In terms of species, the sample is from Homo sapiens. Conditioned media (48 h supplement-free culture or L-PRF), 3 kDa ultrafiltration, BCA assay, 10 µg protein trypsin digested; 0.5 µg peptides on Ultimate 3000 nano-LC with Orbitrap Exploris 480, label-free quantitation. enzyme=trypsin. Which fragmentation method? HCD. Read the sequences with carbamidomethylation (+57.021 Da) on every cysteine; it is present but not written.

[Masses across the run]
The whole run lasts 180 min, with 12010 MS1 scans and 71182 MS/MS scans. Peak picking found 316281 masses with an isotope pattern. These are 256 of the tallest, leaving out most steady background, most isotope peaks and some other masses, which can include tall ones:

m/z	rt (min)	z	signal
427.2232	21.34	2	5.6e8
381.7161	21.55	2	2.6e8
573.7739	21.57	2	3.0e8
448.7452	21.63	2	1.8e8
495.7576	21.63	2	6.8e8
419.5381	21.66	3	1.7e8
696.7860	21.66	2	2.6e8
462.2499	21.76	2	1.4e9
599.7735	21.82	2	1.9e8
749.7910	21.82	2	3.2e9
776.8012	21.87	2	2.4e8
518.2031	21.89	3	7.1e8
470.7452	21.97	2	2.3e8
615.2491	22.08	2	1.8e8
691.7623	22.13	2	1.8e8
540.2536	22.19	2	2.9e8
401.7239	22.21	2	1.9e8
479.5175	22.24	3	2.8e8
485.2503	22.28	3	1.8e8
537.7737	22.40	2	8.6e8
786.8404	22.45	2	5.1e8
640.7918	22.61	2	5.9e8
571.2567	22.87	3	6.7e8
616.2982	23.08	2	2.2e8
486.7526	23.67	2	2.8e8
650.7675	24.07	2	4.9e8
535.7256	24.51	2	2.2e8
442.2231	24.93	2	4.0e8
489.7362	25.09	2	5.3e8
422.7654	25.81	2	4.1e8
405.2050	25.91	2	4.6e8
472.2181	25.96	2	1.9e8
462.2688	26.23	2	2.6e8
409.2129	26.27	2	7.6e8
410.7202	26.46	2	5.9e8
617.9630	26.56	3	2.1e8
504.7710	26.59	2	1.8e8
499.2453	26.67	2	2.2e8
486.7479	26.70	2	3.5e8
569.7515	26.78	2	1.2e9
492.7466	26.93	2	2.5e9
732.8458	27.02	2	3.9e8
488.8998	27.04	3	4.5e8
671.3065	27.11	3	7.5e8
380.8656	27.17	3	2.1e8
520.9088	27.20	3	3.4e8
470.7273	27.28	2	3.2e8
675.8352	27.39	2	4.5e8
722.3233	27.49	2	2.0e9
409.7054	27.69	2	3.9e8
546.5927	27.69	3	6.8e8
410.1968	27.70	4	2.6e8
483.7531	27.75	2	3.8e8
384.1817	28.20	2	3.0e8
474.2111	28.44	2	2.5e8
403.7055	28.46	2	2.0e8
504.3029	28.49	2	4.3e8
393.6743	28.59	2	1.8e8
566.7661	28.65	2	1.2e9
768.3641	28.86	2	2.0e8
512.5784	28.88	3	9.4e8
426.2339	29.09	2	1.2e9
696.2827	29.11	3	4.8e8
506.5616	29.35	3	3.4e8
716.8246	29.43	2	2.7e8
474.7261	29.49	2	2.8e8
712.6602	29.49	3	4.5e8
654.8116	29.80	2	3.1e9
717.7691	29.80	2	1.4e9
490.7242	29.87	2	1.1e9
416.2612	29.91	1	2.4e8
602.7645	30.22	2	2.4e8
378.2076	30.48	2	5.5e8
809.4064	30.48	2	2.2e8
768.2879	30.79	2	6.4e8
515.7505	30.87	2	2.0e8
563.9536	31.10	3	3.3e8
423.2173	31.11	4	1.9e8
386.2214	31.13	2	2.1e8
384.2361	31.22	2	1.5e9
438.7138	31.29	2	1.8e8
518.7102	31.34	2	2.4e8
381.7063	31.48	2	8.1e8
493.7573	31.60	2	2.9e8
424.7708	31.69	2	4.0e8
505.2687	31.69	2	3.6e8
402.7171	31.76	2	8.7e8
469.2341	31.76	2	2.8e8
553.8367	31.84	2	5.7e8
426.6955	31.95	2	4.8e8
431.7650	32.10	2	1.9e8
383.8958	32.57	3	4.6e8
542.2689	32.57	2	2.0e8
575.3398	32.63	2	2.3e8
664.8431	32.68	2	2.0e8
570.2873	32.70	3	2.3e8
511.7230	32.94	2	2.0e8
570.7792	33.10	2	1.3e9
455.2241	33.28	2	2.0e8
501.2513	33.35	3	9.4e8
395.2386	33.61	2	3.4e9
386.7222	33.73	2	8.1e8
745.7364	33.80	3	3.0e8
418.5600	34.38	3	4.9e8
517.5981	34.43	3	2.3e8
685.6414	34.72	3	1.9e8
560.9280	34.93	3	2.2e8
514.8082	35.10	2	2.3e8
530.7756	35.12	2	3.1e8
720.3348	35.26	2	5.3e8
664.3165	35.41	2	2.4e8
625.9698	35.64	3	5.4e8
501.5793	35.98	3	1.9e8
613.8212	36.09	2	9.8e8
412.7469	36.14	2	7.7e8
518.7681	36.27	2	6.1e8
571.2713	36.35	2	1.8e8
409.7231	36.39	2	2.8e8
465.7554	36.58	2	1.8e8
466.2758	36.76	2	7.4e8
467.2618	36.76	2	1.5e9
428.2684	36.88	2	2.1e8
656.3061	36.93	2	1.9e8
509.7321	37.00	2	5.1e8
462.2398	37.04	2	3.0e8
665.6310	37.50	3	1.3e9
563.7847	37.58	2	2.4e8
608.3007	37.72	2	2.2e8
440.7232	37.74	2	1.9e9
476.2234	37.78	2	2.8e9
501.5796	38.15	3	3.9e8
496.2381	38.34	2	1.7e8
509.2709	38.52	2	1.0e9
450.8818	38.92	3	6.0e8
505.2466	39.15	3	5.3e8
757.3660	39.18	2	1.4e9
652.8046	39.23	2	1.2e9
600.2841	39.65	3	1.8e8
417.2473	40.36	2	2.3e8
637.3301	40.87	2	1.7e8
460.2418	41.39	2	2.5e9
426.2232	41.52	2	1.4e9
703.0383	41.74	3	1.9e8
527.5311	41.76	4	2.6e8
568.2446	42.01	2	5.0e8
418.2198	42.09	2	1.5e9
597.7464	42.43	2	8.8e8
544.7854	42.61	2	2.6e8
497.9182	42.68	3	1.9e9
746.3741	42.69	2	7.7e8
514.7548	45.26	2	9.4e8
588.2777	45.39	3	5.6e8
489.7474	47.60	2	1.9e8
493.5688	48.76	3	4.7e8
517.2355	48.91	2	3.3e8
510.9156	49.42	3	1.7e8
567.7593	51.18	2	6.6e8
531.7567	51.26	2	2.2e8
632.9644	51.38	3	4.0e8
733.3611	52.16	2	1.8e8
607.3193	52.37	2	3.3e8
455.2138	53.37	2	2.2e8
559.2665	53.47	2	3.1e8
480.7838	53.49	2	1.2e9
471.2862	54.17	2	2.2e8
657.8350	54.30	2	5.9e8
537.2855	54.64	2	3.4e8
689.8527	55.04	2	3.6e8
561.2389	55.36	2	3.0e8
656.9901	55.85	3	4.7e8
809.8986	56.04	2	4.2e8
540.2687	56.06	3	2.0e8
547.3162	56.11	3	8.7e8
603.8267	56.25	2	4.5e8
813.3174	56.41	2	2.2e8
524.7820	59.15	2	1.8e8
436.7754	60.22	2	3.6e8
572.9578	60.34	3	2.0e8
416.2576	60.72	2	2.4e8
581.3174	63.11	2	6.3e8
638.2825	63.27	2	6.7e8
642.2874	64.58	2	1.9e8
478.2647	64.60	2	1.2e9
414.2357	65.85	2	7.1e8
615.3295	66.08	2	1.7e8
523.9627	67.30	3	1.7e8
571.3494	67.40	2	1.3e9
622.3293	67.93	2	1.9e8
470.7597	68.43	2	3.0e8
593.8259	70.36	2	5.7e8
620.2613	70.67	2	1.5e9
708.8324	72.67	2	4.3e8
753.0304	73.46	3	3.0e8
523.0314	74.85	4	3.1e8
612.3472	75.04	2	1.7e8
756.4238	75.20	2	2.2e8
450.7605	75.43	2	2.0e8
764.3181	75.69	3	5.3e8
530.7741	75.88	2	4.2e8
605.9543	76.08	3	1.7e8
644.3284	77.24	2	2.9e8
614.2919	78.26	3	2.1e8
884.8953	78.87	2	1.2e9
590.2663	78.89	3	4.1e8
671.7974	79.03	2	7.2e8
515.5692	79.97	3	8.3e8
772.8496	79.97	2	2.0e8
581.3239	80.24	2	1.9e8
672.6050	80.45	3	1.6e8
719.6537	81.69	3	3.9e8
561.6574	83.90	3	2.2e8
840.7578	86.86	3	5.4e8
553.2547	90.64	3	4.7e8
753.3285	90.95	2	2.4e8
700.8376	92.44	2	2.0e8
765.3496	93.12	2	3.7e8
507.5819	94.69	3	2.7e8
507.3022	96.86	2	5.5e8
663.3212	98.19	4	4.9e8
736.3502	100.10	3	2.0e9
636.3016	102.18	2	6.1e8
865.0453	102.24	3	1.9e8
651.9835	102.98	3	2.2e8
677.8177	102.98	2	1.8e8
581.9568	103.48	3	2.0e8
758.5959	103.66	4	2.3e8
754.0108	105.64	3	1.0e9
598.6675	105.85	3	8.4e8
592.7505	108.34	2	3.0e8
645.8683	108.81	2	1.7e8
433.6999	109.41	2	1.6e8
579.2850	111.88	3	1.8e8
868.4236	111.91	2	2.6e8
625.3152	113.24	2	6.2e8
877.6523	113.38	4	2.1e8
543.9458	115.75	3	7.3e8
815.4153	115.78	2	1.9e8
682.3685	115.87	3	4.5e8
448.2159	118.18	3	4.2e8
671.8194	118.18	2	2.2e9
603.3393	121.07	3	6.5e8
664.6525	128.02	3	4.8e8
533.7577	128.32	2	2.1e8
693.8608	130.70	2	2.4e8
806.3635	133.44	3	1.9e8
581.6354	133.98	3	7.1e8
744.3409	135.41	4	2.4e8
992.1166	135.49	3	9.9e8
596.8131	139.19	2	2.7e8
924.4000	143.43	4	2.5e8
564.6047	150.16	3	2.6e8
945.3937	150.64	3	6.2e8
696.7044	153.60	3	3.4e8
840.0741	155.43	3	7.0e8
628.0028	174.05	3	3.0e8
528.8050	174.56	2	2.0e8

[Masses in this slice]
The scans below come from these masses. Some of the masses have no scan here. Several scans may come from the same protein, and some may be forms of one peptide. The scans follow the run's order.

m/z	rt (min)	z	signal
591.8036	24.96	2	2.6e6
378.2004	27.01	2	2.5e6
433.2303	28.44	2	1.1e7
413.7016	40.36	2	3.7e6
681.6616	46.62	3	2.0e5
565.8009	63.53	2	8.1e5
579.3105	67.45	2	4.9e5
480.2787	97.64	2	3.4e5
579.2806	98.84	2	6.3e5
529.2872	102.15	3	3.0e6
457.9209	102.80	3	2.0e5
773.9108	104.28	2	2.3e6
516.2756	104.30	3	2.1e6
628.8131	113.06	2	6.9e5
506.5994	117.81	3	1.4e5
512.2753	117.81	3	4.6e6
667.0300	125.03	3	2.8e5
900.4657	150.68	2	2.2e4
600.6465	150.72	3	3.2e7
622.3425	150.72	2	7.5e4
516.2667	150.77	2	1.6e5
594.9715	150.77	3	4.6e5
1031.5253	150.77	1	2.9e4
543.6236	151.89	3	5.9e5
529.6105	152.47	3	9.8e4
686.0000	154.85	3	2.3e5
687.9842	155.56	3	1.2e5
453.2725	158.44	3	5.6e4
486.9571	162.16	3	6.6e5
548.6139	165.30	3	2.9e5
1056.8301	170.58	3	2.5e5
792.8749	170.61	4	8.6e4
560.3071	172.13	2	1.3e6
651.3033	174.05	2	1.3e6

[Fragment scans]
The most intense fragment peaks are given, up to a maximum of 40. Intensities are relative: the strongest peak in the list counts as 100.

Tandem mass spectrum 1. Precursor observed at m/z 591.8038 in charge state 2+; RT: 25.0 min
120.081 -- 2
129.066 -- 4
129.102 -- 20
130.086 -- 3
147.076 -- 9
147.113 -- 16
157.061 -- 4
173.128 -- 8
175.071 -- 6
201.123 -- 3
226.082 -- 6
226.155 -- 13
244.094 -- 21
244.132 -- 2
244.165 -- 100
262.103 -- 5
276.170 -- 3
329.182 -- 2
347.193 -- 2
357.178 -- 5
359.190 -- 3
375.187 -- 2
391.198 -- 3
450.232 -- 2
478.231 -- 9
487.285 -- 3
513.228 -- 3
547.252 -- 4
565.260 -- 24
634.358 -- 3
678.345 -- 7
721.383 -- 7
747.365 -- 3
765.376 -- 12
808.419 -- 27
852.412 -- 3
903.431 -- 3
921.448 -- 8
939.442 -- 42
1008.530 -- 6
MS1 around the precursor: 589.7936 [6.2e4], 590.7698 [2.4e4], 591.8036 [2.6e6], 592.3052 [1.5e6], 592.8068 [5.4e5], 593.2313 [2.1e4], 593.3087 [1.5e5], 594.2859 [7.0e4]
Peptide call: SSSISSFKDPK, near certain, 99%
Protein: Plastin-2 (LCP1, P13796)
Assignments: immonium F (120.081), y1-H2O (129.102), y1-NH3 (130.086), a2 (147.076), y1 (147.113), b2-H2O (157.061), internal SI-CO (173.128), b2 (175.071), internal SI (201.123), y2-H2O (226.155), b3-H2O (244.094), y2 (244.165), b3 (262.103), internal FK (276.170), a4 (347.193), b4-H2O (357.178), y3 (359.190), b4 (375.187), internal FKD (391.198), internal SSFK (450.232), internal SFKD (478.231), y4 (487.285), y5 (634.358), y6 (721.383), y7 (808.419), b9 (939.442), y9 (1008.530)

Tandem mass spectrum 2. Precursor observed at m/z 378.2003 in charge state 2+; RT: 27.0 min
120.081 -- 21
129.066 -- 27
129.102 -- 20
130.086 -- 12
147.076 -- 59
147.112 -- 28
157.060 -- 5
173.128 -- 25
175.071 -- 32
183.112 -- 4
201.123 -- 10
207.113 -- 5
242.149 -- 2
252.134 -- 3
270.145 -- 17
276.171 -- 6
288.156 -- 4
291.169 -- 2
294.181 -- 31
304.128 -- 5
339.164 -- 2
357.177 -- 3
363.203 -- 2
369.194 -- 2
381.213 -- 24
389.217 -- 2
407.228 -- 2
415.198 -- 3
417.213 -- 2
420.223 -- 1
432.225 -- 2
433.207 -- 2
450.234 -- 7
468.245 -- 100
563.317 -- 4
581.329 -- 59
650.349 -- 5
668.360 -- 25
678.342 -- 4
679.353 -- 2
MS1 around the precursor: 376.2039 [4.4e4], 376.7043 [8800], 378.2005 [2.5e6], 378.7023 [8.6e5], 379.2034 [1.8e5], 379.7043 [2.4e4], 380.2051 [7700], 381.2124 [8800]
Against scan 1, this peptide measures about 427.21 Da lighter. The peaks in common include scan 1's b2 and y1. Shifted by that mass: that scan's y6 to 294.181 (y2 here), y7 to 381.213 (y3 here), y9 to 581.329 (y5 here).
Peptide call: SSISSFK, near certain, 99%
Protein: Plastin-2 (LCP1, P13796) (or a close relative)
Assignments: immonium F (120.081), y1-H2O (129.102), y1-NH3 (130.086), a2 (147.076), y1 (147.112), b2-H2O (157.060), internal SI-CO (173.128), b2 (175.071), internal SI-H2O (183.112), internal SI (201.123), b3-H2O (270.145), y2-H2O (276.171), b3 (288.156), y5++ (291.169), y2 (294.181), b4-H2O (357.177), y3-H2O (363.203), precursor-H2O++ (369.194), y3 (381.213), y4-H2O (450.234), y4 (468.245), y5-H2O (563.317), y5 (581.329), y6-H2O (650.349), y6 (668.360)

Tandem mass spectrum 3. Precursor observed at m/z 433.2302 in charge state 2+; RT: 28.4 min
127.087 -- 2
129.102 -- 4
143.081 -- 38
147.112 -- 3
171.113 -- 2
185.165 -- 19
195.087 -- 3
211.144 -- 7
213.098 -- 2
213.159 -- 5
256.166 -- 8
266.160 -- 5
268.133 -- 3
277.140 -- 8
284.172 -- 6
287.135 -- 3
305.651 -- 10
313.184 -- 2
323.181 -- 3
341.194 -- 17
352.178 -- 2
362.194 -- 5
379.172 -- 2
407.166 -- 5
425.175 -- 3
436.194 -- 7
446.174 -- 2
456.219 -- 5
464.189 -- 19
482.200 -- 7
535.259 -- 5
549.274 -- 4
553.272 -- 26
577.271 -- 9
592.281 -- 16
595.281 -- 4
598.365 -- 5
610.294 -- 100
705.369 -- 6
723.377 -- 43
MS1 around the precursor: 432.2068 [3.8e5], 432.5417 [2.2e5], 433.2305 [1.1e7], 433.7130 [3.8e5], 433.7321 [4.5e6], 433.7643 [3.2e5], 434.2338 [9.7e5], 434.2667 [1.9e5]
Peptide call: VVGGPHGDK, very likely, 85% or VGVGPHGDK, long shot, 5%
Protein: BTB/POZ domain-containing protein KCTD3 (KCTD3, Q9Y597)
Assignments, taking the likeliest candidate: y1-H2O (129.102), y1 (147.112), internal HG (195.087), b3 (256.166), y5-H2O++ (268.133), y5++ (277.140), y6++ (305.651), b4 (313.184), internal PHGD (407.166), y4 (456.219), y5-H2O (535.259), y5 (553.272), y6-H2O (592.281), y6 (610.294)

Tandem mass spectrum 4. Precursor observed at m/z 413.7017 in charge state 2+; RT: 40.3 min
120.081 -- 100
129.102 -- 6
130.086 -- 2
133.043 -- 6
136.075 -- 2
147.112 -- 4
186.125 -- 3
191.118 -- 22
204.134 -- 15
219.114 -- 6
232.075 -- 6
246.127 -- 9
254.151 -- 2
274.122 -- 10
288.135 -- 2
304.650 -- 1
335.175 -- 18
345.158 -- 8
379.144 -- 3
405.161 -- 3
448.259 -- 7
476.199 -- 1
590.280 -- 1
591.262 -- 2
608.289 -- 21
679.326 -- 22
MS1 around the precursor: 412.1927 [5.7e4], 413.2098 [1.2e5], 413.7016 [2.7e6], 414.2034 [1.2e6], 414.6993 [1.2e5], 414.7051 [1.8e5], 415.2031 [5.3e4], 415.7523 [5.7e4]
Peptide call: FACLMGK, near certain, 99%
Protein: Plastin-2 (LCP1, P13796) (or a close relative)
Assignments: immonium F (120.081), y1-H2O (129.102), y1-NH3 (130.086), immonium C(cam) (133.043), y1 (147.112), y2-H2O (186.125), a2 (191.118), y2 (204.134), b2 (219.114), internal AC (232.075), internal CL-CO (246.127), internal CL (274.122), y5++ (304.650), y3 (335.175), internal ACL (345.158), b3 (379.144), internal CLM (405.161), y4 (448.259), internal ACLM (476.199), y5-NH3 (591.262), y5 (608.289), y6 (679.326)

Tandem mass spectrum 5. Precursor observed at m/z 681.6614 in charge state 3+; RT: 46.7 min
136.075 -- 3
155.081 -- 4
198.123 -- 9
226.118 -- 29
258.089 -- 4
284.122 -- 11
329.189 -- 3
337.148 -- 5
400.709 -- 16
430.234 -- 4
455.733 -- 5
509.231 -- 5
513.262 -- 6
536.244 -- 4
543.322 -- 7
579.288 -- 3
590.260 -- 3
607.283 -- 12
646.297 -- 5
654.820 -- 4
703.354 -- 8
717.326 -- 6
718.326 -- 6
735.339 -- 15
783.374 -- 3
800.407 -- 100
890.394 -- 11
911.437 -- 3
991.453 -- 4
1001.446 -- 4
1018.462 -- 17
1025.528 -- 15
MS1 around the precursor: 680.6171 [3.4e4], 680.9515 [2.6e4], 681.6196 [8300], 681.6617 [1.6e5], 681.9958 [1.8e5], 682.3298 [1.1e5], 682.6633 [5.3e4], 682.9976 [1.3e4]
Peptide call: AGPP(ox)GPNGAPGEPQPCLTGPR, long shot, 35%
Protein: Ficolin-2 (FCN2, Q15485), if the peptide is right
Assignments: internal GP (155.081), a3 (198.123), b3 (226.118), internal PC (258.089), internal PGE (284.122), y3 (329.189), y7++ (400.709), y4 (430.234), y8-H2O++ (455.733), internal PGEPQ (509.231), y9++ (513.262), internal PP(ox)GPNG (536.244), y5 (543.322), a7 (579.288), b7-NH3 (590.260), b7 (607.283), b8-H2O (646.297), y12++ (654.820), y6 (703.354), b9-H2O (717.326), b9 (735.339), y7-NH3 (783.374), y7 (800.407), y8-NH3 (911.437), b12 (1018.462), y9 (1025.528)

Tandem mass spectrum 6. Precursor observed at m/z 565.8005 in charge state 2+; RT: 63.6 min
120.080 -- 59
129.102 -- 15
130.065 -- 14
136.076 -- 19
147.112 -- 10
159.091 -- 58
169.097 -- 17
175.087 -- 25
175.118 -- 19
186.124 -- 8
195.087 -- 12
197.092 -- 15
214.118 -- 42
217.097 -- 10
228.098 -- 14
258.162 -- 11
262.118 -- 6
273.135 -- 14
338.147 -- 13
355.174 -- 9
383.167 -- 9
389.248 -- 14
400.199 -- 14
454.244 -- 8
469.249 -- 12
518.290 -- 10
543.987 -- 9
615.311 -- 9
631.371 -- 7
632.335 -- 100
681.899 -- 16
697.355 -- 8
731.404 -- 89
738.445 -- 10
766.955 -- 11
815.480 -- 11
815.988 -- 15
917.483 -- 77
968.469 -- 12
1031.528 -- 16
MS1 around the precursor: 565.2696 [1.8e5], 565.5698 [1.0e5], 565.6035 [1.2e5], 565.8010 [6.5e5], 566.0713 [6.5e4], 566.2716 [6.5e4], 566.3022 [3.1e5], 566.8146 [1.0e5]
Peptide call: VNWVNETLR, near certain, 99%
Protein: Plastin-2 (LCP1, P13796)
Assignments: immonium W (159.091), y1 (175.118), a2 (186.124), b2-NH3 (197.092), b2 (214.118), b3-NH3 (383.167), y3 (389.248), b3 (400.199), y4 (518.290), y5-NH3 (615.311), y5 (632.335), y6 (731.404), y7 (917.483), y8 (1031.528)

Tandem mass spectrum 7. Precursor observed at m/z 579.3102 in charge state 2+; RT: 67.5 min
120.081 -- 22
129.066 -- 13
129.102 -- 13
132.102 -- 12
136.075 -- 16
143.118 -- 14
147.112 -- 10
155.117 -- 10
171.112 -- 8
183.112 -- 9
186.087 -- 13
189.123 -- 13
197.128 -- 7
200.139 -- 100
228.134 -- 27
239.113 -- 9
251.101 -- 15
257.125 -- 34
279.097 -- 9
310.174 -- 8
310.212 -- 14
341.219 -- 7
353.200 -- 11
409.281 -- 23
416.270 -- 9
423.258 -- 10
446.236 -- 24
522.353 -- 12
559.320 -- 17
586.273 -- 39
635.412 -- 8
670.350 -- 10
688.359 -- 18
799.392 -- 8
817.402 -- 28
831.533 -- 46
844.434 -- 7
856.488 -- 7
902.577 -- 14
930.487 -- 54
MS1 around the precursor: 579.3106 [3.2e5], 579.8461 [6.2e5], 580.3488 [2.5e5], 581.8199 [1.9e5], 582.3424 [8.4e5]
Peptide call: NILEEIGGGQK, near certain, 99%
Protein: Plastin-2 (LCP1, P13796)
Assignments: y1-H2O (129.102), internal IG-CO (143.118), y1 (147.112), internal IG (171.112), internal GQ (186.087), a2 (200.139), b2 (228.134), b3 (341.219), y5 (446.236), y6 (559.320), y7-H2O (670.350), y7 (688.359), y8-H2O (799.392), y8 (817.402), y9 (930.487)

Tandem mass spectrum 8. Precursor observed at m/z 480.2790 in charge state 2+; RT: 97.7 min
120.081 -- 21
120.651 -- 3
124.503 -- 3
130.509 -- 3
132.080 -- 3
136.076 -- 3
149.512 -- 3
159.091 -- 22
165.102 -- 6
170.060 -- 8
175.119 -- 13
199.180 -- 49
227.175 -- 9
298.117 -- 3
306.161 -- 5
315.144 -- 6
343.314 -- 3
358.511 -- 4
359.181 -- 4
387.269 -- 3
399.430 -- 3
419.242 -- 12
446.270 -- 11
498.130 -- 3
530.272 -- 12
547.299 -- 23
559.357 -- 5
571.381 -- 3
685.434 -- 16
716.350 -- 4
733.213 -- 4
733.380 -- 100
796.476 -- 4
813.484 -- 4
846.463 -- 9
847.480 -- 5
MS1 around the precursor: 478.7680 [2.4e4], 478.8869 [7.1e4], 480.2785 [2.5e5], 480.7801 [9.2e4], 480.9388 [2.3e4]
Peptide call: LIWQLMR, near certain, 99%
Protein: Plastin-2 (LCP1, P13796)
Assignments: immonium W (159.091), y1 (175.119), a2 (199.180), b2 (227.175), y2 (306.161), internal WQ (315.144), y3 (419.242), y4-NH3 (530.272), y4 (547.299), y5-NH3 (716.350), y5 (733.380), y6 (846.463)

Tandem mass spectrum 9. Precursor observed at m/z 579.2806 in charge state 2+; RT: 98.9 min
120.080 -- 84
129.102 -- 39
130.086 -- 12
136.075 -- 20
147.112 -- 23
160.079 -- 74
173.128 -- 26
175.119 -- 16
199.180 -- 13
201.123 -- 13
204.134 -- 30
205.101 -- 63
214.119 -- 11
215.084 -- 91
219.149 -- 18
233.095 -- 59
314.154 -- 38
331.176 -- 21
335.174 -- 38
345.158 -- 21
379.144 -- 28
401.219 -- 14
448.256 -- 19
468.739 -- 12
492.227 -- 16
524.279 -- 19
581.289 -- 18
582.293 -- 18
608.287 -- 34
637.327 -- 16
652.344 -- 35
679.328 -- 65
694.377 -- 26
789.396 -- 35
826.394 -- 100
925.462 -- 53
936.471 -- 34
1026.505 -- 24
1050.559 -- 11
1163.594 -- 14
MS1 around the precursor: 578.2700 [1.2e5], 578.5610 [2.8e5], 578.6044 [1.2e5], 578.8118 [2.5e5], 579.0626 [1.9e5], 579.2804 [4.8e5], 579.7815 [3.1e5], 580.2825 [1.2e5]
Relative to scan 4, the neutral mass is about 331.16 Da heavier. The peaks in common include scan 4's y1, y2, y3, y4, y5 and y6.
Peptide call: MTVFACLMGK, near certain, 99%
Protein: Plastin-2 (LCP1, P13796) (or a close relative)
Assignments: immonium F (120.080), y1-H2O (129.102), y1-NH3 (130.086), y1 (147.112), internal TV-CO (173.128), internal TV (201.123), y2 (204.134), a2 (205.101), b2-H2O (215.084), b2 (233.095), b3-H2O (314.154), y3 (335.174), internal ACL (345.158), internal FAC (379.144), y4 (448.256), internal FACL (492.227), y5 (608.287), y6 (679.328), y7 (826.394), y8 (925.462), y9 (1026.505)

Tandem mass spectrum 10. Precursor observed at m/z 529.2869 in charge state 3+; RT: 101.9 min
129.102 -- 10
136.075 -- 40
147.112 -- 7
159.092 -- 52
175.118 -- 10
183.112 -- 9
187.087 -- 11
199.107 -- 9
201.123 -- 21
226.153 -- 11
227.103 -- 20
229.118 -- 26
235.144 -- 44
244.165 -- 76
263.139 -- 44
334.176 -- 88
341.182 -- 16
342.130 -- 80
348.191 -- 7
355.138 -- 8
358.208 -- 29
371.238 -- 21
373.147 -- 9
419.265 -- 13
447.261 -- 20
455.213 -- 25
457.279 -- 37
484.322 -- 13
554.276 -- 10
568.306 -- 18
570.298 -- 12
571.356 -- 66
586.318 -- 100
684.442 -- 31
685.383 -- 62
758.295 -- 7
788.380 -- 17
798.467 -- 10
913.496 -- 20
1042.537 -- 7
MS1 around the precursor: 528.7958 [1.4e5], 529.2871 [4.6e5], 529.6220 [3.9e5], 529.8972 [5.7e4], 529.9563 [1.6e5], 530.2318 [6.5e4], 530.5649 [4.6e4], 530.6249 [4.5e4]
Peptide call: VYALPEDLVEVNPK, near certain, 99%
Protein: Plastin-2 (LCP1, P13796)
Assignments: y1-H2O (129.102), immonium Y (136.075), y1 (147.112), internal PE-CO (199.107), internal DL-CO (201.123), y2-H2O (226.153), internal PE (227.103), internal DL (229.118), a2 (235.144), y2 (244.165), b2 (263.139), b3 (334.176), y3-NH3 (341.182), internal PED (342.130), internal YAL (348.191), y3 (358.208), a4 (419.265), b4 (447.261), internal LPED (455.213), y4 (457.279), y5-H2O (568.306), y10++ (570.298), y5 (586.318), y6 (685.383), b7 (788.380), y7 (798.467), y8 (913.496), y9 (1042.537)

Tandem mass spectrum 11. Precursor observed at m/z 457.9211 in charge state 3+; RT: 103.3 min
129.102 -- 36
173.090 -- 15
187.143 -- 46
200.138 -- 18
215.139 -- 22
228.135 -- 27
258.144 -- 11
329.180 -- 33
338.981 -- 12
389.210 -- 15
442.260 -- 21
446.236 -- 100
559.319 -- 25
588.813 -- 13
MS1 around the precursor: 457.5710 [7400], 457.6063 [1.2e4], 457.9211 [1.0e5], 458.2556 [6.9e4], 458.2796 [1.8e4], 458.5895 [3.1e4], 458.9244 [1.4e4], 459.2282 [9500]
Compared with scan 7, this peptide measures about 214.14 Da heavier. Shared peaks include that scan's y5 and y6. Moved by the same mass: scan 7's b2 to 442.260 (b4 here).
Peptide call: TLNILEEIGGGQK, near certain, 99%
Protein: Plastin-2 (LCP1, P13796)
Assignments: y1-H2O (129.102), a2 (187.143), internal LN-CO (200.138), b2 (215.139), internal LN (228.135), y2-NH3 (258.144), b3 (329.180), y4 (389.210), b4 (442.260), y5 (446.236), y6 (559.319)

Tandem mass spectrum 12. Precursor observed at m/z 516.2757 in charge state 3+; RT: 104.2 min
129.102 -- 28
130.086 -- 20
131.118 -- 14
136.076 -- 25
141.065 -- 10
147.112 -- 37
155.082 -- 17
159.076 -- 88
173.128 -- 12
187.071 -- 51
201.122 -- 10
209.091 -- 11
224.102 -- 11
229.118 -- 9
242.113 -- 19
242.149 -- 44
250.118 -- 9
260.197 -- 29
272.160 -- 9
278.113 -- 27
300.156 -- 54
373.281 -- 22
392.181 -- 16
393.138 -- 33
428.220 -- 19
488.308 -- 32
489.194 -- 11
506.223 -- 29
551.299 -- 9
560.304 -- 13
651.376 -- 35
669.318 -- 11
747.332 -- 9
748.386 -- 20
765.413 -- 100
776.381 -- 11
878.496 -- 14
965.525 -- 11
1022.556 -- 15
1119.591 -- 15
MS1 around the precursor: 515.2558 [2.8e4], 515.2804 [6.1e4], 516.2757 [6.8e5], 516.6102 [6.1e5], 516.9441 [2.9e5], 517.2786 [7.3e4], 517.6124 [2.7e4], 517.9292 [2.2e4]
Peptide call: DAIQPGSINYDLLK, near certain, 99%
Protein: Plastin-2 (LCP1, P13796)
Assignments: y1-H2O (129.102), y1-NH3 (130.086), immonium Y (136.076), y1 (147.112), internal PG (155.082), a2 (159.076), internal SI-CO (173.128), b2 (187.071), internal SI (201.122), internal PGS-H2O (224.102), internal DL (229.118), internal PGS (242.113), internal IQ (242.149), internal NY-CO (250.118), y2 (260.197), a3 (272.160), internal NY (278.113), b3 (300.156), y3 (373.281), internal YDL (392.181), internal NYD (393.138), b4 (428.220), y4 (488.308), internal INYD (506.223), y10-H2O++ (551.299), y10++ (560.304), y5 (651.376), b7 (669.318), y6-NH3 (748.386), y6 (765.413), y7 (878.496), y8 (965.525), y9 (1022.556), y10 (1119.591)

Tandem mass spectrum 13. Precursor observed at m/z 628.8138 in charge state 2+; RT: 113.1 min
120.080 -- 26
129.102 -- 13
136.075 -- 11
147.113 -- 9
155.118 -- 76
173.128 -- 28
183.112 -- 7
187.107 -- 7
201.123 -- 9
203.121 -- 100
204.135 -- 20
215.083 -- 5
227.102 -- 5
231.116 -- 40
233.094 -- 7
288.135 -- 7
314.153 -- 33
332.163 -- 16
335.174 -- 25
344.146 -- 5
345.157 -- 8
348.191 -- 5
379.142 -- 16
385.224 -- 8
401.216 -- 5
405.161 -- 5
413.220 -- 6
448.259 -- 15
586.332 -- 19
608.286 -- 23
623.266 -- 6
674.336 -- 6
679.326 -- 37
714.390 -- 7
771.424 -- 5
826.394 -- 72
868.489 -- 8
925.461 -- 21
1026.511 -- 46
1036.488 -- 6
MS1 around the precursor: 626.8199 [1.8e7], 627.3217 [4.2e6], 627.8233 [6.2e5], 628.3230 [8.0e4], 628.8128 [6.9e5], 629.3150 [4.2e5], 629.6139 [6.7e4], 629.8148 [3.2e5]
Compared with scan 9, the neutral mass is about 99.07 Da heavier. Shared peaks include that scan's y2, y3, y4, y5, y6, y7, y8 and y9. Shifted by that mass: that scan's b2 to 332.163 (b3 here).
Peptide call: VMTVFACLMGK, near certain, 99%
Protein: Plastin-2 (LCP1, P13796) (or a close relative)
Assignments: immonium F (120.080), y1-H2O (129.102), y1 (147.113), internal TV-CO (173.128), internal TV-H2O (183.112), y2-NH3 (187.107), internal TV (201.123), a2 (203.121), y2 (204.135), internal MT-H2O (215.083), b2 (231.116), internal MT (233.094), b3-H2O (314.153), b3 (332.163), y3 (335.174), internal ACL (345.157), internal TVF (348.191), internal FAC (379.142), internal CLM (405.161), b4-H2O (413.220), y4 (448.259), y5 (608.286), y6 (679.326), y7 (826.394), y8 (925.461), y9 (1026.511)

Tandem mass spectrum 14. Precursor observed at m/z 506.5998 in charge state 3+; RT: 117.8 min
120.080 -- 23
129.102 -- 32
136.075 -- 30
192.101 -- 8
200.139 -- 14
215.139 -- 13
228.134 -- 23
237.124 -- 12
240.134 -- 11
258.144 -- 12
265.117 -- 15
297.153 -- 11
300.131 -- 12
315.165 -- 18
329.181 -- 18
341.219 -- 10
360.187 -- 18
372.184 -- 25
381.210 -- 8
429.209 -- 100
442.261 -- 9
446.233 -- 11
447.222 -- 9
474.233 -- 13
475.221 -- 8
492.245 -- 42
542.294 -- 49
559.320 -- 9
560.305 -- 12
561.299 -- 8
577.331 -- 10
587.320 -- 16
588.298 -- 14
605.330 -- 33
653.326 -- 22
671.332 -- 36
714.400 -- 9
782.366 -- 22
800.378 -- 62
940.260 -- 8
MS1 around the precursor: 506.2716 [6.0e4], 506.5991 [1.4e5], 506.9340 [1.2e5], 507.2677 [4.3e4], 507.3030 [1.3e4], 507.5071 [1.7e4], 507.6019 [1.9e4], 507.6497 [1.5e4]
Peptide call: not identified

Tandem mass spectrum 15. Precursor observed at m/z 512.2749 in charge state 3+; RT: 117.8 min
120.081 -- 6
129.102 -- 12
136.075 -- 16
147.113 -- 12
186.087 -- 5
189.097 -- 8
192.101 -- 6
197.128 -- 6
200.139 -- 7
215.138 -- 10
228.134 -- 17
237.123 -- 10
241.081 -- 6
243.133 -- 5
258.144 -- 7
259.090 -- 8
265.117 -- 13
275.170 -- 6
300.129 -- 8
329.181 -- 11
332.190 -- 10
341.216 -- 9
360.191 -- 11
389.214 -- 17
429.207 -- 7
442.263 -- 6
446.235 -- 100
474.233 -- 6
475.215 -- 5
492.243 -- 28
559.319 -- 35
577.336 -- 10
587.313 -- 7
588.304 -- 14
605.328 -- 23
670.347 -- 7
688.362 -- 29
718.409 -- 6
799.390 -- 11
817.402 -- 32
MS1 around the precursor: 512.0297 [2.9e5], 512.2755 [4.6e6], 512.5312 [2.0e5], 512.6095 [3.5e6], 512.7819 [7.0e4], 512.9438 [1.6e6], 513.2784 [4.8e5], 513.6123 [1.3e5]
Against scan 11, this peptide measures about 163.06 Da heavier. Recurring here: scan 11's y4, y5 and y6. Moved by the same mass: scan 11's b3 to 492.243 (b4 here), b4 to 605.328 (b5 here).
Peptide call: YTLNILEEIGGGQK, near certain, 99%
Protein: Plastin-2 (LCP1, P13796)
Assignments: y1-H2O (129.102), immonium Y (136.075), y1 (147.113), internal GQ (186.087), internal TL-H2O (197.128), internal LN-CO (200.139), internal TL (215.138), internal LN (228.134), a2 (237.123), internal EE-H2O (241.081), internal LE (243.133), y2-NH3 (258.144), internal EE (259.090), b2 (265.117), y2 (275.170), internal GGGQ (300.129), internal TLN (329.181), y3 (332.190), internal LNI (341.216), b3-H2O (360.191), y4 (389.214), y5-NH3 (429.207), internal TLNI (442.263), y5 (446.235), b4-H2O (474.233), b4-NH3 (475.215), b4 (492.243), y6 (559.319), a5 (577.336), b5-H2O (587.313), b5-NH3 (588.304), b5 (605.328), y7-H2O (670.347), y7 (688.362), b6 (718.409), y8-H2O (799.390), y8 (817.402)

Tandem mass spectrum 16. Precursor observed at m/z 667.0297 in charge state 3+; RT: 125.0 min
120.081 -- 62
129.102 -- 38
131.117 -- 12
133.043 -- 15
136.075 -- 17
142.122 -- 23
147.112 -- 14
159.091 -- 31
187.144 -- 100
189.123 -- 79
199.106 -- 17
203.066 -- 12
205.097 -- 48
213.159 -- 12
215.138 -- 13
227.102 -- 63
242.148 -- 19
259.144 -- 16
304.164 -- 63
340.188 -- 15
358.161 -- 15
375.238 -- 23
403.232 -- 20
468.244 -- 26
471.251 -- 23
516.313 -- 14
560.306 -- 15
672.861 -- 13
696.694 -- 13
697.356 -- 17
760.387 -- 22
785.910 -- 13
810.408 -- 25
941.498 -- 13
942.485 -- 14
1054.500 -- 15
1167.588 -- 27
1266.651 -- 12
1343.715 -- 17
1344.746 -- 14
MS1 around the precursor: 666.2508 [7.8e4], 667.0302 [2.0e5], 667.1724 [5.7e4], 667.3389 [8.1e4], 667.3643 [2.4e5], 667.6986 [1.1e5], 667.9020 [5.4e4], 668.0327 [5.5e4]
Peptide call: FGVVLDEIKPSSAPELQAV, very likely, 90%
Protein: Coatomer subunit epsilon (COPE, O14579)
Assignments: immonium F (120.081), y2 (189.123), b2 (205.097), b3 (304.164), internal PEL (340.188), internal LDE (358.161), a4 (375.238), b4 (403.232), internal PELQ (468.244), b5 (516.313), b7 (760.387), b18++ (941.498), b13 (1343.715)

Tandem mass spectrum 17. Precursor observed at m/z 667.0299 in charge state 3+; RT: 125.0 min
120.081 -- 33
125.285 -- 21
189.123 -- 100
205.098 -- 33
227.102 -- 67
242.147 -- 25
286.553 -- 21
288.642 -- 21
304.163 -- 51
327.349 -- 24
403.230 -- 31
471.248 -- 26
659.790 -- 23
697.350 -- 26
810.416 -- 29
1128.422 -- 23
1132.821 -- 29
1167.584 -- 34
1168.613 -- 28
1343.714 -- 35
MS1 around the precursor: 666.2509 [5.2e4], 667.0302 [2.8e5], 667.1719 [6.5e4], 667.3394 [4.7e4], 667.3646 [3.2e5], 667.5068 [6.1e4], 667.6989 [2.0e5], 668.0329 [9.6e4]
The same precursor as scan 16 and at about the same time. The peaks in common include that scan's b2, b3, b4, b13 and y2.
Peptide call: FGVVLDEIKPSSAPELQAV, very likely, 90%
Protein: Coatomer subunit epsilon (COPE, O14579)
Assignments: immonium F (120.081), y2 (189.123), b2 (205.098), internal PE (227.102), internal LQ (242.147), b3 (304.163), b4 (403.230), b11-NH3 (1168.613), b13 (1343.714)

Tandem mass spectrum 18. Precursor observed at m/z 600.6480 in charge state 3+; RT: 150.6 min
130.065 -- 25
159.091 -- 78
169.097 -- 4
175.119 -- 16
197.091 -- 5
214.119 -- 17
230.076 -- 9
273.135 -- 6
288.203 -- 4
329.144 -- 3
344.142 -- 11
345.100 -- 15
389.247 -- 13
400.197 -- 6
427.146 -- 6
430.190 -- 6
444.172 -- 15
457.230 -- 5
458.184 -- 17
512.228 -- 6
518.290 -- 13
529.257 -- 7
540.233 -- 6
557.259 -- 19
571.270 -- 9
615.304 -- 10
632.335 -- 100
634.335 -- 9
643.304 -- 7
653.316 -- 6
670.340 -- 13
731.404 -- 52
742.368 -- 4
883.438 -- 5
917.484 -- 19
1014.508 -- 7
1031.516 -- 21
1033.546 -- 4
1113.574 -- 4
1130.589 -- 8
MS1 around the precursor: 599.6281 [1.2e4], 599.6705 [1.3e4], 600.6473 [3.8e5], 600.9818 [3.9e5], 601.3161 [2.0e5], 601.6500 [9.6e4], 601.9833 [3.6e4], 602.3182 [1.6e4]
Relative to scan 6, this peptide measures about 669.34 Da heavier. The peaks in common include scan 6's b2, y1, y3, y4, y5, y6, y7 and y8.
Peptide call: VNDDIIVNWVNETLR, near certain, 99%
Protein: Plastin-2 (LCP1, P13796)
Assignments: immonium W (159.091), y1 (175.119), b2-NH3 (197.091), b2 (214.119), internal ND (230.076), y2 (288.203), b3 (329.144), internal DDI (344.142), internal NDD (345.100), y3 (389.247), internal VNW (400.197), b4-NH3 (427.146), b4 (444.172), internal DDII (457.230), internal NDDI (458.184), y4 (518.290), a5 (529.257), b5-NH3 (540.233), b5 (557.259), y5-NH3 (615.304), y5 (632.335), b6-NH3 (653.316), b6 (670.340), y6 (731.404), b8 (883.438), y7 (917.484), y8-NH3 (1014.508), y8 (1031.516), y9-NH3 (1113.574), y9 (1130.589)

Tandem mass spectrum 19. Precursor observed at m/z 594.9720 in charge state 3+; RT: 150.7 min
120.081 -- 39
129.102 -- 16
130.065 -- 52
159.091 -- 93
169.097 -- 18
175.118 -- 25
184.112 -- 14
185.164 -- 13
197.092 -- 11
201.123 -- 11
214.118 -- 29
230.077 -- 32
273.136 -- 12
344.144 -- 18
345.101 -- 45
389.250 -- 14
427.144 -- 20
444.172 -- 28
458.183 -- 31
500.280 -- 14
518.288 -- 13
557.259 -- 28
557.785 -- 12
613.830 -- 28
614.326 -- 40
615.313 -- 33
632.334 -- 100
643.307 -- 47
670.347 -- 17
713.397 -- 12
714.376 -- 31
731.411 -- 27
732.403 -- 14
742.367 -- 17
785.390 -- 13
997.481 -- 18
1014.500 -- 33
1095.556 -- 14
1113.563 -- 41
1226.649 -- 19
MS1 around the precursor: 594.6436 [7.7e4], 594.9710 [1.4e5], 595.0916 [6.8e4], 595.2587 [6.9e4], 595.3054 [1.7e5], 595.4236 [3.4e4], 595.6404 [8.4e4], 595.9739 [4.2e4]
Peptide call: unidentified

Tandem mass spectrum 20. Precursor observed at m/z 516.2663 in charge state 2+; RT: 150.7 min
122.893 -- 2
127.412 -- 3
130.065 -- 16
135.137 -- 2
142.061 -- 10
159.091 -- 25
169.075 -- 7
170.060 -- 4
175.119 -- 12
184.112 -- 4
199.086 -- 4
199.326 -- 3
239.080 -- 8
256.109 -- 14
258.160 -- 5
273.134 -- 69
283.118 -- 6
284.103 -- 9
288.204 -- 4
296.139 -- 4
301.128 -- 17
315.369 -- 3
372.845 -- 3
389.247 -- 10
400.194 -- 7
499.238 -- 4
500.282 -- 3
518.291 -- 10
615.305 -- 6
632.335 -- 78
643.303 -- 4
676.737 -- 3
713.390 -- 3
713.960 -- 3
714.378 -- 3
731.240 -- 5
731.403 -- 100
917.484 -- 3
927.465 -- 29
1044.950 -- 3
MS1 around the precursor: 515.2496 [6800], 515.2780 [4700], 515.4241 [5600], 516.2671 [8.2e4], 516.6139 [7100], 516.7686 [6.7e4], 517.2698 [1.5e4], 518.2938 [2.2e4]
Compared with scan 6, the neutral mass is about 99.07 Da lighter. Shared peaks include scan 6's y1, y3, y4, y5, y6 and y7. Moved by the same mass: that scan's b3 to 301.128 (b2 here).
Peptide call: NWVNETLR, near certain, 99%
Protein: Plastin-2 (LCP1, P13796)
Assignments: immonium W (159.091), y1 (175.119), a2 (273.134), b2-H2O (283.118), b2-NH3 (284.103), y2 (288.204), b2 (301.128), y3 (389.247), b3 (400.194), y4-H2O (500.282), y4 (518.291), y5-NH3 (615.305), y5 (632.335), y6-H2O (713.390), y6-NH3 (714.378), y6 (731.403), y7 (917.484)

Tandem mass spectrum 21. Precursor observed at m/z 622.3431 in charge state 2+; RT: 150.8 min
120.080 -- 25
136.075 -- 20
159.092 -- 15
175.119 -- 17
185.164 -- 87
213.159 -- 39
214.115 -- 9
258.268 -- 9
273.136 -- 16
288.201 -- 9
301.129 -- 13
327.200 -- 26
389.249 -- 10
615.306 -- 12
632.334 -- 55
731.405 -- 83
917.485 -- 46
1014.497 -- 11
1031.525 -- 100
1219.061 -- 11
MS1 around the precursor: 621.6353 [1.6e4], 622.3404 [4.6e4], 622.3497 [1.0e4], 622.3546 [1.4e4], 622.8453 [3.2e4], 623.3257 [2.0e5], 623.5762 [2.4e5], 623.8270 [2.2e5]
Compared with scan 6, this peptide measures about 113.09 Da heavier. The peaks in common include scan 6's y1, y3, y5, y6, y7 and y8. Moved by the same mass: that scan's b2 to 327.200 (b3 here).
Peptide call: IVNWVNETLR, near certain, 99%
Protein: Plastin-2 (LCP1, P13796)
Assignments: immonium W (159.092), y1 (175.119), a2 (185.164), b2 (213.159), internal NW-CO (273.136), y2 (288.201), internal NW (301.129), b3 (327.200), y3 (389.249), y5-NH3 (615.306), y5 (632.334), y6 (731.405), y7 (917.485), y8-NH3 (1014.497), y8 (1031.525)

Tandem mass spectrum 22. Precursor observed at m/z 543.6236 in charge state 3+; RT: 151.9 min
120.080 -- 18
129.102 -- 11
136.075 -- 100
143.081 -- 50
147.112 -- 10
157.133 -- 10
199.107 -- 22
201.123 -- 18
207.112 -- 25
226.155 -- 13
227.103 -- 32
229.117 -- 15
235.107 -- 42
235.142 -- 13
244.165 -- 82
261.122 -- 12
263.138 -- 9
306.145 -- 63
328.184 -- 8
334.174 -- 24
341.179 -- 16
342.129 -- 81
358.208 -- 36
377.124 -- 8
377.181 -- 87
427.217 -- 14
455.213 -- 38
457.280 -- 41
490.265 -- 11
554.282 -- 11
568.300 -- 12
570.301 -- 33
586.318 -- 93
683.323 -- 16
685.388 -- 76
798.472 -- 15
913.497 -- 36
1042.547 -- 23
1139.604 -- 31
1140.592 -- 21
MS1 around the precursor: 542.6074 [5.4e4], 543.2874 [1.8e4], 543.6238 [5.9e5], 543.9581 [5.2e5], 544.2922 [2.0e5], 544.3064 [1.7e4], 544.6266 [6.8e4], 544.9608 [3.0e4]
Against scan 10, the neutral mass is about 43.01 Da heavier. The peaks in common include scan 10's y3, y4, y5, y6, y7, y8, y9 and y10++. Shifted by that mass: scan 10's b2 to 306.145, b3 to 377.181, b4 to 490.265.
Peptide call: (carb)-VYALPEDLVEVNPK, very likely, 85%
Protein: Plastin-2 (LCP1, P13796)
Assignments: y1-H2O (129.102), immonium Y (136.075), b1 (143.081), y1 (147.112), internal PE-CO (199.107), internal DL-CO (201.123), internal YA-CO (207.112), y2-H2O (226.155), internal PE (227.103), internal DL (229.117), internal YA (235.107), y2 (244.165), b2 (306.145), internal DLV (328.184), y3-NH3 (341.179), internal PED (342.129), y3 (358.208), b3 (377.181), internal LPED (455.213), y4 (457.280), b4 (490.265), internal PEDLV (554.282), y10++ (570.301), y5 (586.318), internal PEDLVE (683.323), y6 (685.388), y7 (798.472), y8 (913.497), y9 (1042.547), y10 (1139.604)

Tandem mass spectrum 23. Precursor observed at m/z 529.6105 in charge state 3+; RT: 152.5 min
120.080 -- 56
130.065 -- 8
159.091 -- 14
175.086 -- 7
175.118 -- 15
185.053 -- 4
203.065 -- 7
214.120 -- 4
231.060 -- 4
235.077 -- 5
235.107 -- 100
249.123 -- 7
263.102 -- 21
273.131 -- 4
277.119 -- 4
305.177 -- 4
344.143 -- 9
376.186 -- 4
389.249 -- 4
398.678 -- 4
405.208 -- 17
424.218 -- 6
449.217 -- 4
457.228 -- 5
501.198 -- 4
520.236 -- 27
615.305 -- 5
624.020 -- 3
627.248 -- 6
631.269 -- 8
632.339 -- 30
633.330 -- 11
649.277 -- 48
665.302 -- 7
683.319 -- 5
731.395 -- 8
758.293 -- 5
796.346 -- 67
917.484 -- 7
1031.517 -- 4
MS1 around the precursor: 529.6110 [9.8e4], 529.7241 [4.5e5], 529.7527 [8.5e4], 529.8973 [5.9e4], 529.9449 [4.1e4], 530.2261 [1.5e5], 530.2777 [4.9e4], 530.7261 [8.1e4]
Compared with scan 18, this peptide measures about 213.11 Da lighter. Shared peaks include that scan's y1, y3, y5, y6, y7 and y8. Shifted by that mass: that scan's b4 to 231.060 (b2 here), b5 to 344.143 (b3 here), b6 to 457.228 (b4 here).
Peptide call: DDIIVNWVNETLR, near certain, 99%
Protein: Plastin-2 (LCP1, P13796)
Assignments: immonium W (159.091), y1 (175.118), a2 (203.065), b2 (231.060), b3 (344.143), y3 (389.249), b4 (457.228), y5-NH3 (615.305), y5 (632.339), y6 (731.395), y7 (917.484), y8 (1031.517)

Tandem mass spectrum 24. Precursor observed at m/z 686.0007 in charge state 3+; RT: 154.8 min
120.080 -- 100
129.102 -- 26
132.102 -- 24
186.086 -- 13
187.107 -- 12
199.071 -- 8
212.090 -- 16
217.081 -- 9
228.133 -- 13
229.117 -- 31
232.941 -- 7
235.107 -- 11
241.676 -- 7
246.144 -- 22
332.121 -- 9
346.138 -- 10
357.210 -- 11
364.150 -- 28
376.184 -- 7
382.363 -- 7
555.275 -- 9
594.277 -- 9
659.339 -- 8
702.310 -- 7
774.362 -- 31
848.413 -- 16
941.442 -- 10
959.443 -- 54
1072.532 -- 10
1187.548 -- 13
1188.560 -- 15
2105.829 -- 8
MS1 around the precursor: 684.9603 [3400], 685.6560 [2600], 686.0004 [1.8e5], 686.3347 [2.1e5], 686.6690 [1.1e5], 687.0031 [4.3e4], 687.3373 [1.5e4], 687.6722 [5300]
Peptide call: KLDTNSDGQLDFSEFLNL, very likely, 90%
Protein: Protein S100-A11 (S100A11, P31949)
Assignments: immonium F (120.080), y1 (132.102), internal GQ (186.086), internal DT-H2O (199.071), internal DT (217.081), y2-H2O (228.133), y2-NH3 (229.117), internal FS (235.107), y2 (246.144), internal FSE-H2O (346.138), b3 (357.210), internal FSE (364.150), internal LDF (376.184), b5-NH3 (555.275), b11++ (594.277), b6 (659.339), b7 (774.362), b9-H2O (941.442), b9 (959.443), b10 (1072.532), b11 (1187.548), b11 isotope (1188.560)

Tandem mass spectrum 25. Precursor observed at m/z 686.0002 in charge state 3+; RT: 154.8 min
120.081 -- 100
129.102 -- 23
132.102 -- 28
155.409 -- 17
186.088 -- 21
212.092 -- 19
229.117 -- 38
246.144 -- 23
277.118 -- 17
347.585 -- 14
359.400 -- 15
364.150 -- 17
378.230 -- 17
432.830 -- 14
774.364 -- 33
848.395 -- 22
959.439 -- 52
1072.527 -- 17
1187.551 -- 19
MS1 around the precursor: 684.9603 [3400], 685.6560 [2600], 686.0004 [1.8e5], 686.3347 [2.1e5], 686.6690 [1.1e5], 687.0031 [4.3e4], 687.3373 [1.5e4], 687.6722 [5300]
The same precursor as scan 24 and at about the same time. The peaks in common include that scan's b7, b9, b10, b11, y1 and y2.
Peptide call: KLDTNSDGQLDFSEFLNL, very likely, 90%
Protein: Protein S100-A11 (S100A11, P31949)
Assignments: immonium F (120.081), y1 (132.102), internal GQ (186.088), y2-NH3 (229.117), y2 (246.144), internal EF (277.118), internal FSE (364.150), b7 (774.364), b9 (959.439), b10 (1072.527), b11 (1187.551)

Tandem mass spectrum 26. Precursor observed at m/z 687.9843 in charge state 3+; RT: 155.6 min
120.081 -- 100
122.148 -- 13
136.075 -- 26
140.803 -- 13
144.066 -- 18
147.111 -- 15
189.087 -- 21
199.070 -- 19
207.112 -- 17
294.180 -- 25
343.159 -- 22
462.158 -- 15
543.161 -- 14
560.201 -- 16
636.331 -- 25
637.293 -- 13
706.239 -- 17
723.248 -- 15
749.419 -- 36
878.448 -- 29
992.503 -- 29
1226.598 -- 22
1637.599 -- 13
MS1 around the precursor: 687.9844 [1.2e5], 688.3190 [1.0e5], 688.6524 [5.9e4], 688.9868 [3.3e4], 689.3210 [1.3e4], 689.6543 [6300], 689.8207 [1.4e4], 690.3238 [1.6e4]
Peptide call: unknown

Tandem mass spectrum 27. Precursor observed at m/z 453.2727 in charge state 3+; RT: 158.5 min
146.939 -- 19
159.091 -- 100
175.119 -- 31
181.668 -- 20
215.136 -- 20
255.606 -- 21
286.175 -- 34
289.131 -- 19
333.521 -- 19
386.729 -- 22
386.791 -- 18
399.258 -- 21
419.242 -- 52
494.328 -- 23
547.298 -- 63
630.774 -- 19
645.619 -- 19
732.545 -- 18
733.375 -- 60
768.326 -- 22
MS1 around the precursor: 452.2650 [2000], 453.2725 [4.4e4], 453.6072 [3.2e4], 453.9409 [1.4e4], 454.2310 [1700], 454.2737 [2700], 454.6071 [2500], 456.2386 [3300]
Relative to scan 8, this peptide measures about 398.25 Da heavier. Shared peaks include that scan's y1, y3, y4 and y5.
Peptide call: LTLALIWQLMR, near certain, 99%
Protein: Plastin-2 (LCP1, P13796)
Assignments: immonium W (159.091), y1 (175.119), b2 (215.136), internal TLA (286.175), y2-NH3 (289.131), b4 (399.258), y3 (419.242), b5-H2O (494.328), y4 (547.298), y5 (733.375)

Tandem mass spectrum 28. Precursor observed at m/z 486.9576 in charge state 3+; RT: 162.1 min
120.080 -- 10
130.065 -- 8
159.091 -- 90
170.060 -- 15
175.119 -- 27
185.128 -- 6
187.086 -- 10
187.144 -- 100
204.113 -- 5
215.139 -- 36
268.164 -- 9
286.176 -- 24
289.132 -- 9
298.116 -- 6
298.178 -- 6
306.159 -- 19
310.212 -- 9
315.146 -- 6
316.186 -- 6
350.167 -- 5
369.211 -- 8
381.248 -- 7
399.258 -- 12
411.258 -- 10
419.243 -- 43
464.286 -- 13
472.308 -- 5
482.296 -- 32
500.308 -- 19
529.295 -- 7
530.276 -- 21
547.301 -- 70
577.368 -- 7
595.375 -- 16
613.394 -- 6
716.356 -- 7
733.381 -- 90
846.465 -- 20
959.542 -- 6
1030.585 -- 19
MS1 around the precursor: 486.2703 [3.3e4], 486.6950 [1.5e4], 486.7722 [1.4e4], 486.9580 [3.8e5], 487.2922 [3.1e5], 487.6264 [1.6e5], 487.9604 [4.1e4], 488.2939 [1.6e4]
Against scan 27, the neutral mass is about 101.05 Da heavier. The peaks in common include scan 27's y1, y3, y4 and y5. Shifted by that mass: scan 27's b2 to 316.186 (b3 here), b4 to 500.308 (b5 here).
Peptide call: TLTLALIWQLMR, very likely, 90%
Protein: Plastin-2 (LCP1, P13796)
Assignments: immonium W (159.091), y1 (175.119), internal LA (185.128), a2 (187.144), b2 (215.139), internal TLA-H2O (268.164), internal TLA (286.176), y2-NH3 (289.132), b3-H2O (298.178), y2 (306.159), internal WQ (315.146), b3 (316.186), internal LTLA (399.258), b4-H2O (411.258), y3 (419.243), b5-H2O (482.296), b5 (500.308), y4-H2O (529.295), y4-NH3 (530.276), y4 (547.301), b6-H2O (595.375), b6 (613.394), y5-NH3 (716.356), y5 (733.381), y6 (846.465), y7 (959.542), y8 (1030.585)

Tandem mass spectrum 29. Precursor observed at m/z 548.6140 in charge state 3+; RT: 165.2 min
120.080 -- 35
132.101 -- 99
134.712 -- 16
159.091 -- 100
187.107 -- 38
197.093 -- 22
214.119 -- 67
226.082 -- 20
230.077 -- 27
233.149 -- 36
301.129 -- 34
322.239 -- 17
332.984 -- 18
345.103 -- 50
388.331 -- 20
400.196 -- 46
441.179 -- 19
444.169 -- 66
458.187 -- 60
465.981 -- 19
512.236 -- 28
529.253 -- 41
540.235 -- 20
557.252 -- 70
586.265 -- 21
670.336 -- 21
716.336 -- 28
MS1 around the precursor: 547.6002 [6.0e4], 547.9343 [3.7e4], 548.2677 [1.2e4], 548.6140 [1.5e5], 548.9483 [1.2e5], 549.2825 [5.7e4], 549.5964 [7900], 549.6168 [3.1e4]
Compared with scan 18, this peptide measures about 156.10 Da lighter. Recurring here: that scan's b2, b4, b5 and b6. Moved by the same mass: scan 18's y2 to 132.101 (y1 here), y3 to 233.149 (y2 here).
Peptide call: VNDDIIVNWVNETL, very likely, 90%
Protein: Plastin-2 (LCP1, P13796)
Assignments: y1 (132.101), immonium W (159.091), b2-NH3 (197.093), b2 (214.119), internal ND (230.077), y2 (233.149), internal NW (301.129), internal NDD (345.103), internal VNW (400.196), b4 (444.169), internal NDDI (458.187), b5 (557.252), b6 (670.336)

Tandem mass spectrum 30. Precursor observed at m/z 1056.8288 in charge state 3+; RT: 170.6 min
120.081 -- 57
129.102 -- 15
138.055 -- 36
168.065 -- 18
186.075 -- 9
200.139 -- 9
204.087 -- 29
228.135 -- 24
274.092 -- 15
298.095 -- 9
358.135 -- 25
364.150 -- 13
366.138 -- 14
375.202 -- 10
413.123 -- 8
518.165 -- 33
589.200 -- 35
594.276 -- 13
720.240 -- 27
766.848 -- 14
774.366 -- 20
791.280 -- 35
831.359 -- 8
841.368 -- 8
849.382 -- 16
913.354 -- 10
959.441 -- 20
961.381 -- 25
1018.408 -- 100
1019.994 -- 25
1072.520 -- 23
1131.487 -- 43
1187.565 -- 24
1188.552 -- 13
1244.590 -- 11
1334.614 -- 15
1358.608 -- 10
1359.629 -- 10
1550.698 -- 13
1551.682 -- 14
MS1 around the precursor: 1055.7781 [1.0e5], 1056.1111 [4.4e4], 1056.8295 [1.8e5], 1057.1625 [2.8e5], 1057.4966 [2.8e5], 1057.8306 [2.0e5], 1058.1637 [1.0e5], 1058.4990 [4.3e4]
Relative to scan 24, the neutral mass is about 1112.48 Da heavier. The peaks in common include that scan's b7, b9, b10, b11 and b11++. Shifted by that mass: that scan's y1 to 1244.590 (y12 here), y2 to 1358.608 (y13 here).
Peptide call: KLDTNSDGQLDFSEFLNLIGGLAMACHDS, near certain, 99%
Protein: Protein S100-A11 (S100A11, P31949)
Assignments: immonium F (120.081), internal LN-CO (200.139), internal LN (228.135), internal CH (298.095), y3 (358.135), internal FSE (364.150), internal FLN (375.202), internal CHD (413.123), y4 (518.165), y5 (589.200), b11++ (594.276), y6 (720.240), b14-H2O++ (766.848), b7 (774.366), y7 (791.280), b15++ (849.382), b9 (959.441), y9 (961.381), y10 (1018.408), b10 (1072.520), y11 (1131.487), b11 (1187.565), y12 (1244.590), b12 (1334.614), y13 (1358.608), b14 (1550.698)

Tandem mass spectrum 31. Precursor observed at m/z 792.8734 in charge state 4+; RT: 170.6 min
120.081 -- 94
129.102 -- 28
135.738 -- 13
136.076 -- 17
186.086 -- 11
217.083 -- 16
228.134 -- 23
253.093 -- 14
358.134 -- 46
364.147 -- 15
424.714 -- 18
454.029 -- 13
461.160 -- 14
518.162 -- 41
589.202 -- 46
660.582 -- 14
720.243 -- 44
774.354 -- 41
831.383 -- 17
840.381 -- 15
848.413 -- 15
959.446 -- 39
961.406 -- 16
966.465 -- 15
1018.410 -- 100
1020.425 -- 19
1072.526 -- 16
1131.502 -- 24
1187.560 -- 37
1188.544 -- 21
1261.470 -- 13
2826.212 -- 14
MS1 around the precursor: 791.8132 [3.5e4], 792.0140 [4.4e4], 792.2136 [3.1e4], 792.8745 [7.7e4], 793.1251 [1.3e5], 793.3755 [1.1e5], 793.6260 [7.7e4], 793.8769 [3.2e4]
Same neutral mass as scan 30, in a different charge state and at about the same time. Recurring here: scan 30's b10, b11, y3, y4, y5, y6, y10 and y11.
Peptide call: KLDTNSDGQLDFSEFLNLIGGLAMACHDS, very likely, 90%
Protein: Protein S100-A11 (S100A11, P31949)
Assignments: immonium F (120.081), internal GQ (186.086), internal DT (217.083), internal LN (228.134), internal HD (253.093), y3 (358.134), internal FSE (364.147), y4 (518.162), y5 (589.202), y6 (720.243), b7 (774.354), b8 (831.383), b15-H2O++ (840.381), b9 (959.446), y10 (1018.410), b10 (1072.526), y11 (1131.502), b11 (1187.560)

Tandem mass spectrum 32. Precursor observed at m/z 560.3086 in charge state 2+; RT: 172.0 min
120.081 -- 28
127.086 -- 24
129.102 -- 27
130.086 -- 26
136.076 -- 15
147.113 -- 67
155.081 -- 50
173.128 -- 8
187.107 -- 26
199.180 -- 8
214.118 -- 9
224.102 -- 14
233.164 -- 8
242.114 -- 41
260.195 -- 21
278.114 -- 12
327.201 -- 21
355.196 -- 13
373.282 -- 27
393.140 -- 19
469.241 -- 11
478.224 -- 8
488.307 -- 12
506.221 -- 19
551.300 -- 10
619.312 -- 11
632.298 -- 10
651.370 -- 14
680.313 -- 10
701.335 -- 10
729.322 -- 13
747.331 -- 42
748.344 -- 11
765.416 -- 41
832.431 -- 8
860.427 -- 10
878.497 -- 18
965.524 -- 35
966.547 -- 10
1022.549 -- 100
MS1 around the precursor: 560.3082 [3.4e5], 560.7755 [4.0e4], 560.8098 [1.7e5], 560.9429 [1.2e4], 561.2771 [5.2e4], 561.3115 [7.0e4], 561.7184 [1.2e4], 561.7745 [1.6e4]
Compared with scan 12, the neutral mass is about 427.20 Da lighter. The peaks in common include that scan's y2, y3, y4, y5, y6, y7, y8 and y9. Shifted by that mass: scan 12's b7 to 242.114 (b3 here).
Peptide call: PGSINYDLLK, near certain, 99%
Protein: Plastin-2 (LCP1, P13796)
Assignments: a2 (127.086), y1-H2O (129.102), y1-NH3 (130.086), immonium Y (136.076), y1 (147.113), b2 (155.081), a3 (214.118), b3-H2O (224.102), b3 (242.114), y2 (260.195), internal NY (278.114), a4 (327.201), b4 (355.196), y3 (373.282), internal NYD (393.140), b5 (469.241), y4 (488.307), internal INYD (506.221), precursor-H2O++ (551.300), b6 (632.298), y5 (651.370), b7-H2O (729.322), b7 (747.331), y6 (765.416), b8 (860.427), y7 (878.497), y8 (965.524), y9 (1022.549)

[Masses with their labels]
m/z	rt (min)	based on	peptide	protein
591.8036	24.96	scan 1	SSSISSFKDPK	LCP1
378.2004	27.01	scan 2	SSISSFK	LCP1 (or a close relative)
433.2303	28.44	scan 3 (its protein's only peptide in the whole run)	VVGGPHGDK	KCTD3 (rests on one peptide)
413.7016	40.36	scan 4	FACLMGK	LCP1 (or a close relative)
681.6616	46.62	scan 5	AGPP(ox)GPNGAPGEPQPCLTGPR (only a guess)	FCN2, if the peptide is right
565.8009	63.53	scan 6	VNWVNETLR	LCP1
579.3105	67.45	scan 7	NILEEIGGGQK	LCP1
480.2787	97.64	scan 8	LIWQLMR	LCP1
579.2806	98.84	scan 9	MTVFACLMGK	LCP1 (or a close relative)
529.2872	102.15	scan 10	VYALPEDLVEVNPK	LCP1
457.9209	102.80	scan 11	TLNILEEIGGGQK	LCP1
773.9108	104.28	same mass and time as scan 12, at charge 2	DAIQPGSINYDLLK	LCP1
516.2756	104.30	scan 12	DAIQPGSINYDLLK	LCP1
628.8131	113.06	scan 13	VMTVFACLMGK	LCP1 (or a close relative)
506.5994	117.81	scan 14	unknown	-
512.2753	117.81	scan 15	YTLNILEEIGGGQK	LCP1
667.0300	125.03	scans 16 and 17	FGVVLDEIKPSSAPELQAV	COPE
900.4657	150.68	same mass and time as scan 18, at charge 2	VNDDIIVNWVNETLR	LCP1
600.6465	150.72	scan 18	VNDDIIVNWVNETLR	LCP1
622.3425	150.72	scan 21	IVNWVNETLR	LCP1
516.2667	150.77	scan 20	NWVNETLR	LCP1
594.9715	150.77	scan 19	unknown	-
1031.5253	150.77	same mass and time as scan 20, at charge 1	NWVNETLR	LCP1
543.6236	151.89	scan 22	(carb)-VYALPEDLVEVNPK	LCP1
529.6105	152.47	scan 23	DDIIVNWVNETLR	LCP1
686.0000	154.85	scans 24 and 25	KLDTNSDGQLDFSEFLNL	S100A11
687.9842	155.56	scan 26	unknown	-
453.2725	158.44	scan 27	LTLALIWQLMR	LCP1
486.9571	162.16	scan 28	TLTLALIWQLMR	LCP1
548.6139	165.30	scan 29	VNDDIIVNWVNETL	LCP1
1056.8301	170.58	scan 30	KLDTNSDGQLDFSEFLNLIGGLAMACHDS	S100A11
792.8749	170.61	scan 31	KLDTNSDGQLDFSEFLNLIGGLAMACHDS	S100A11
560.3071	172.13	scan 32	PGSINYDLLK	LCP1
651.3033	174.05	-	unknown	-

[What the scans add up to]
- Scans 1, 2, 4, 6, 7, 8, 9, 10, 11, 12, 13, 15, 18, 20, 21, 22, 23, 27, 28, 29 and 32: 20 peptides of Plastin-2 (LCP1, P13796). These scans cover residues 489-500, 502-530, 535-545, 557-570, 597-610 and 612-622 of its 627 residues. 4 of the peptides could also come from a close relative.
- Scans 24, 25, 30 and 31: 2 peptides of Protein S100-A11 (S100A11, P31949). These scans cover residues 66-94 of its 105 residues.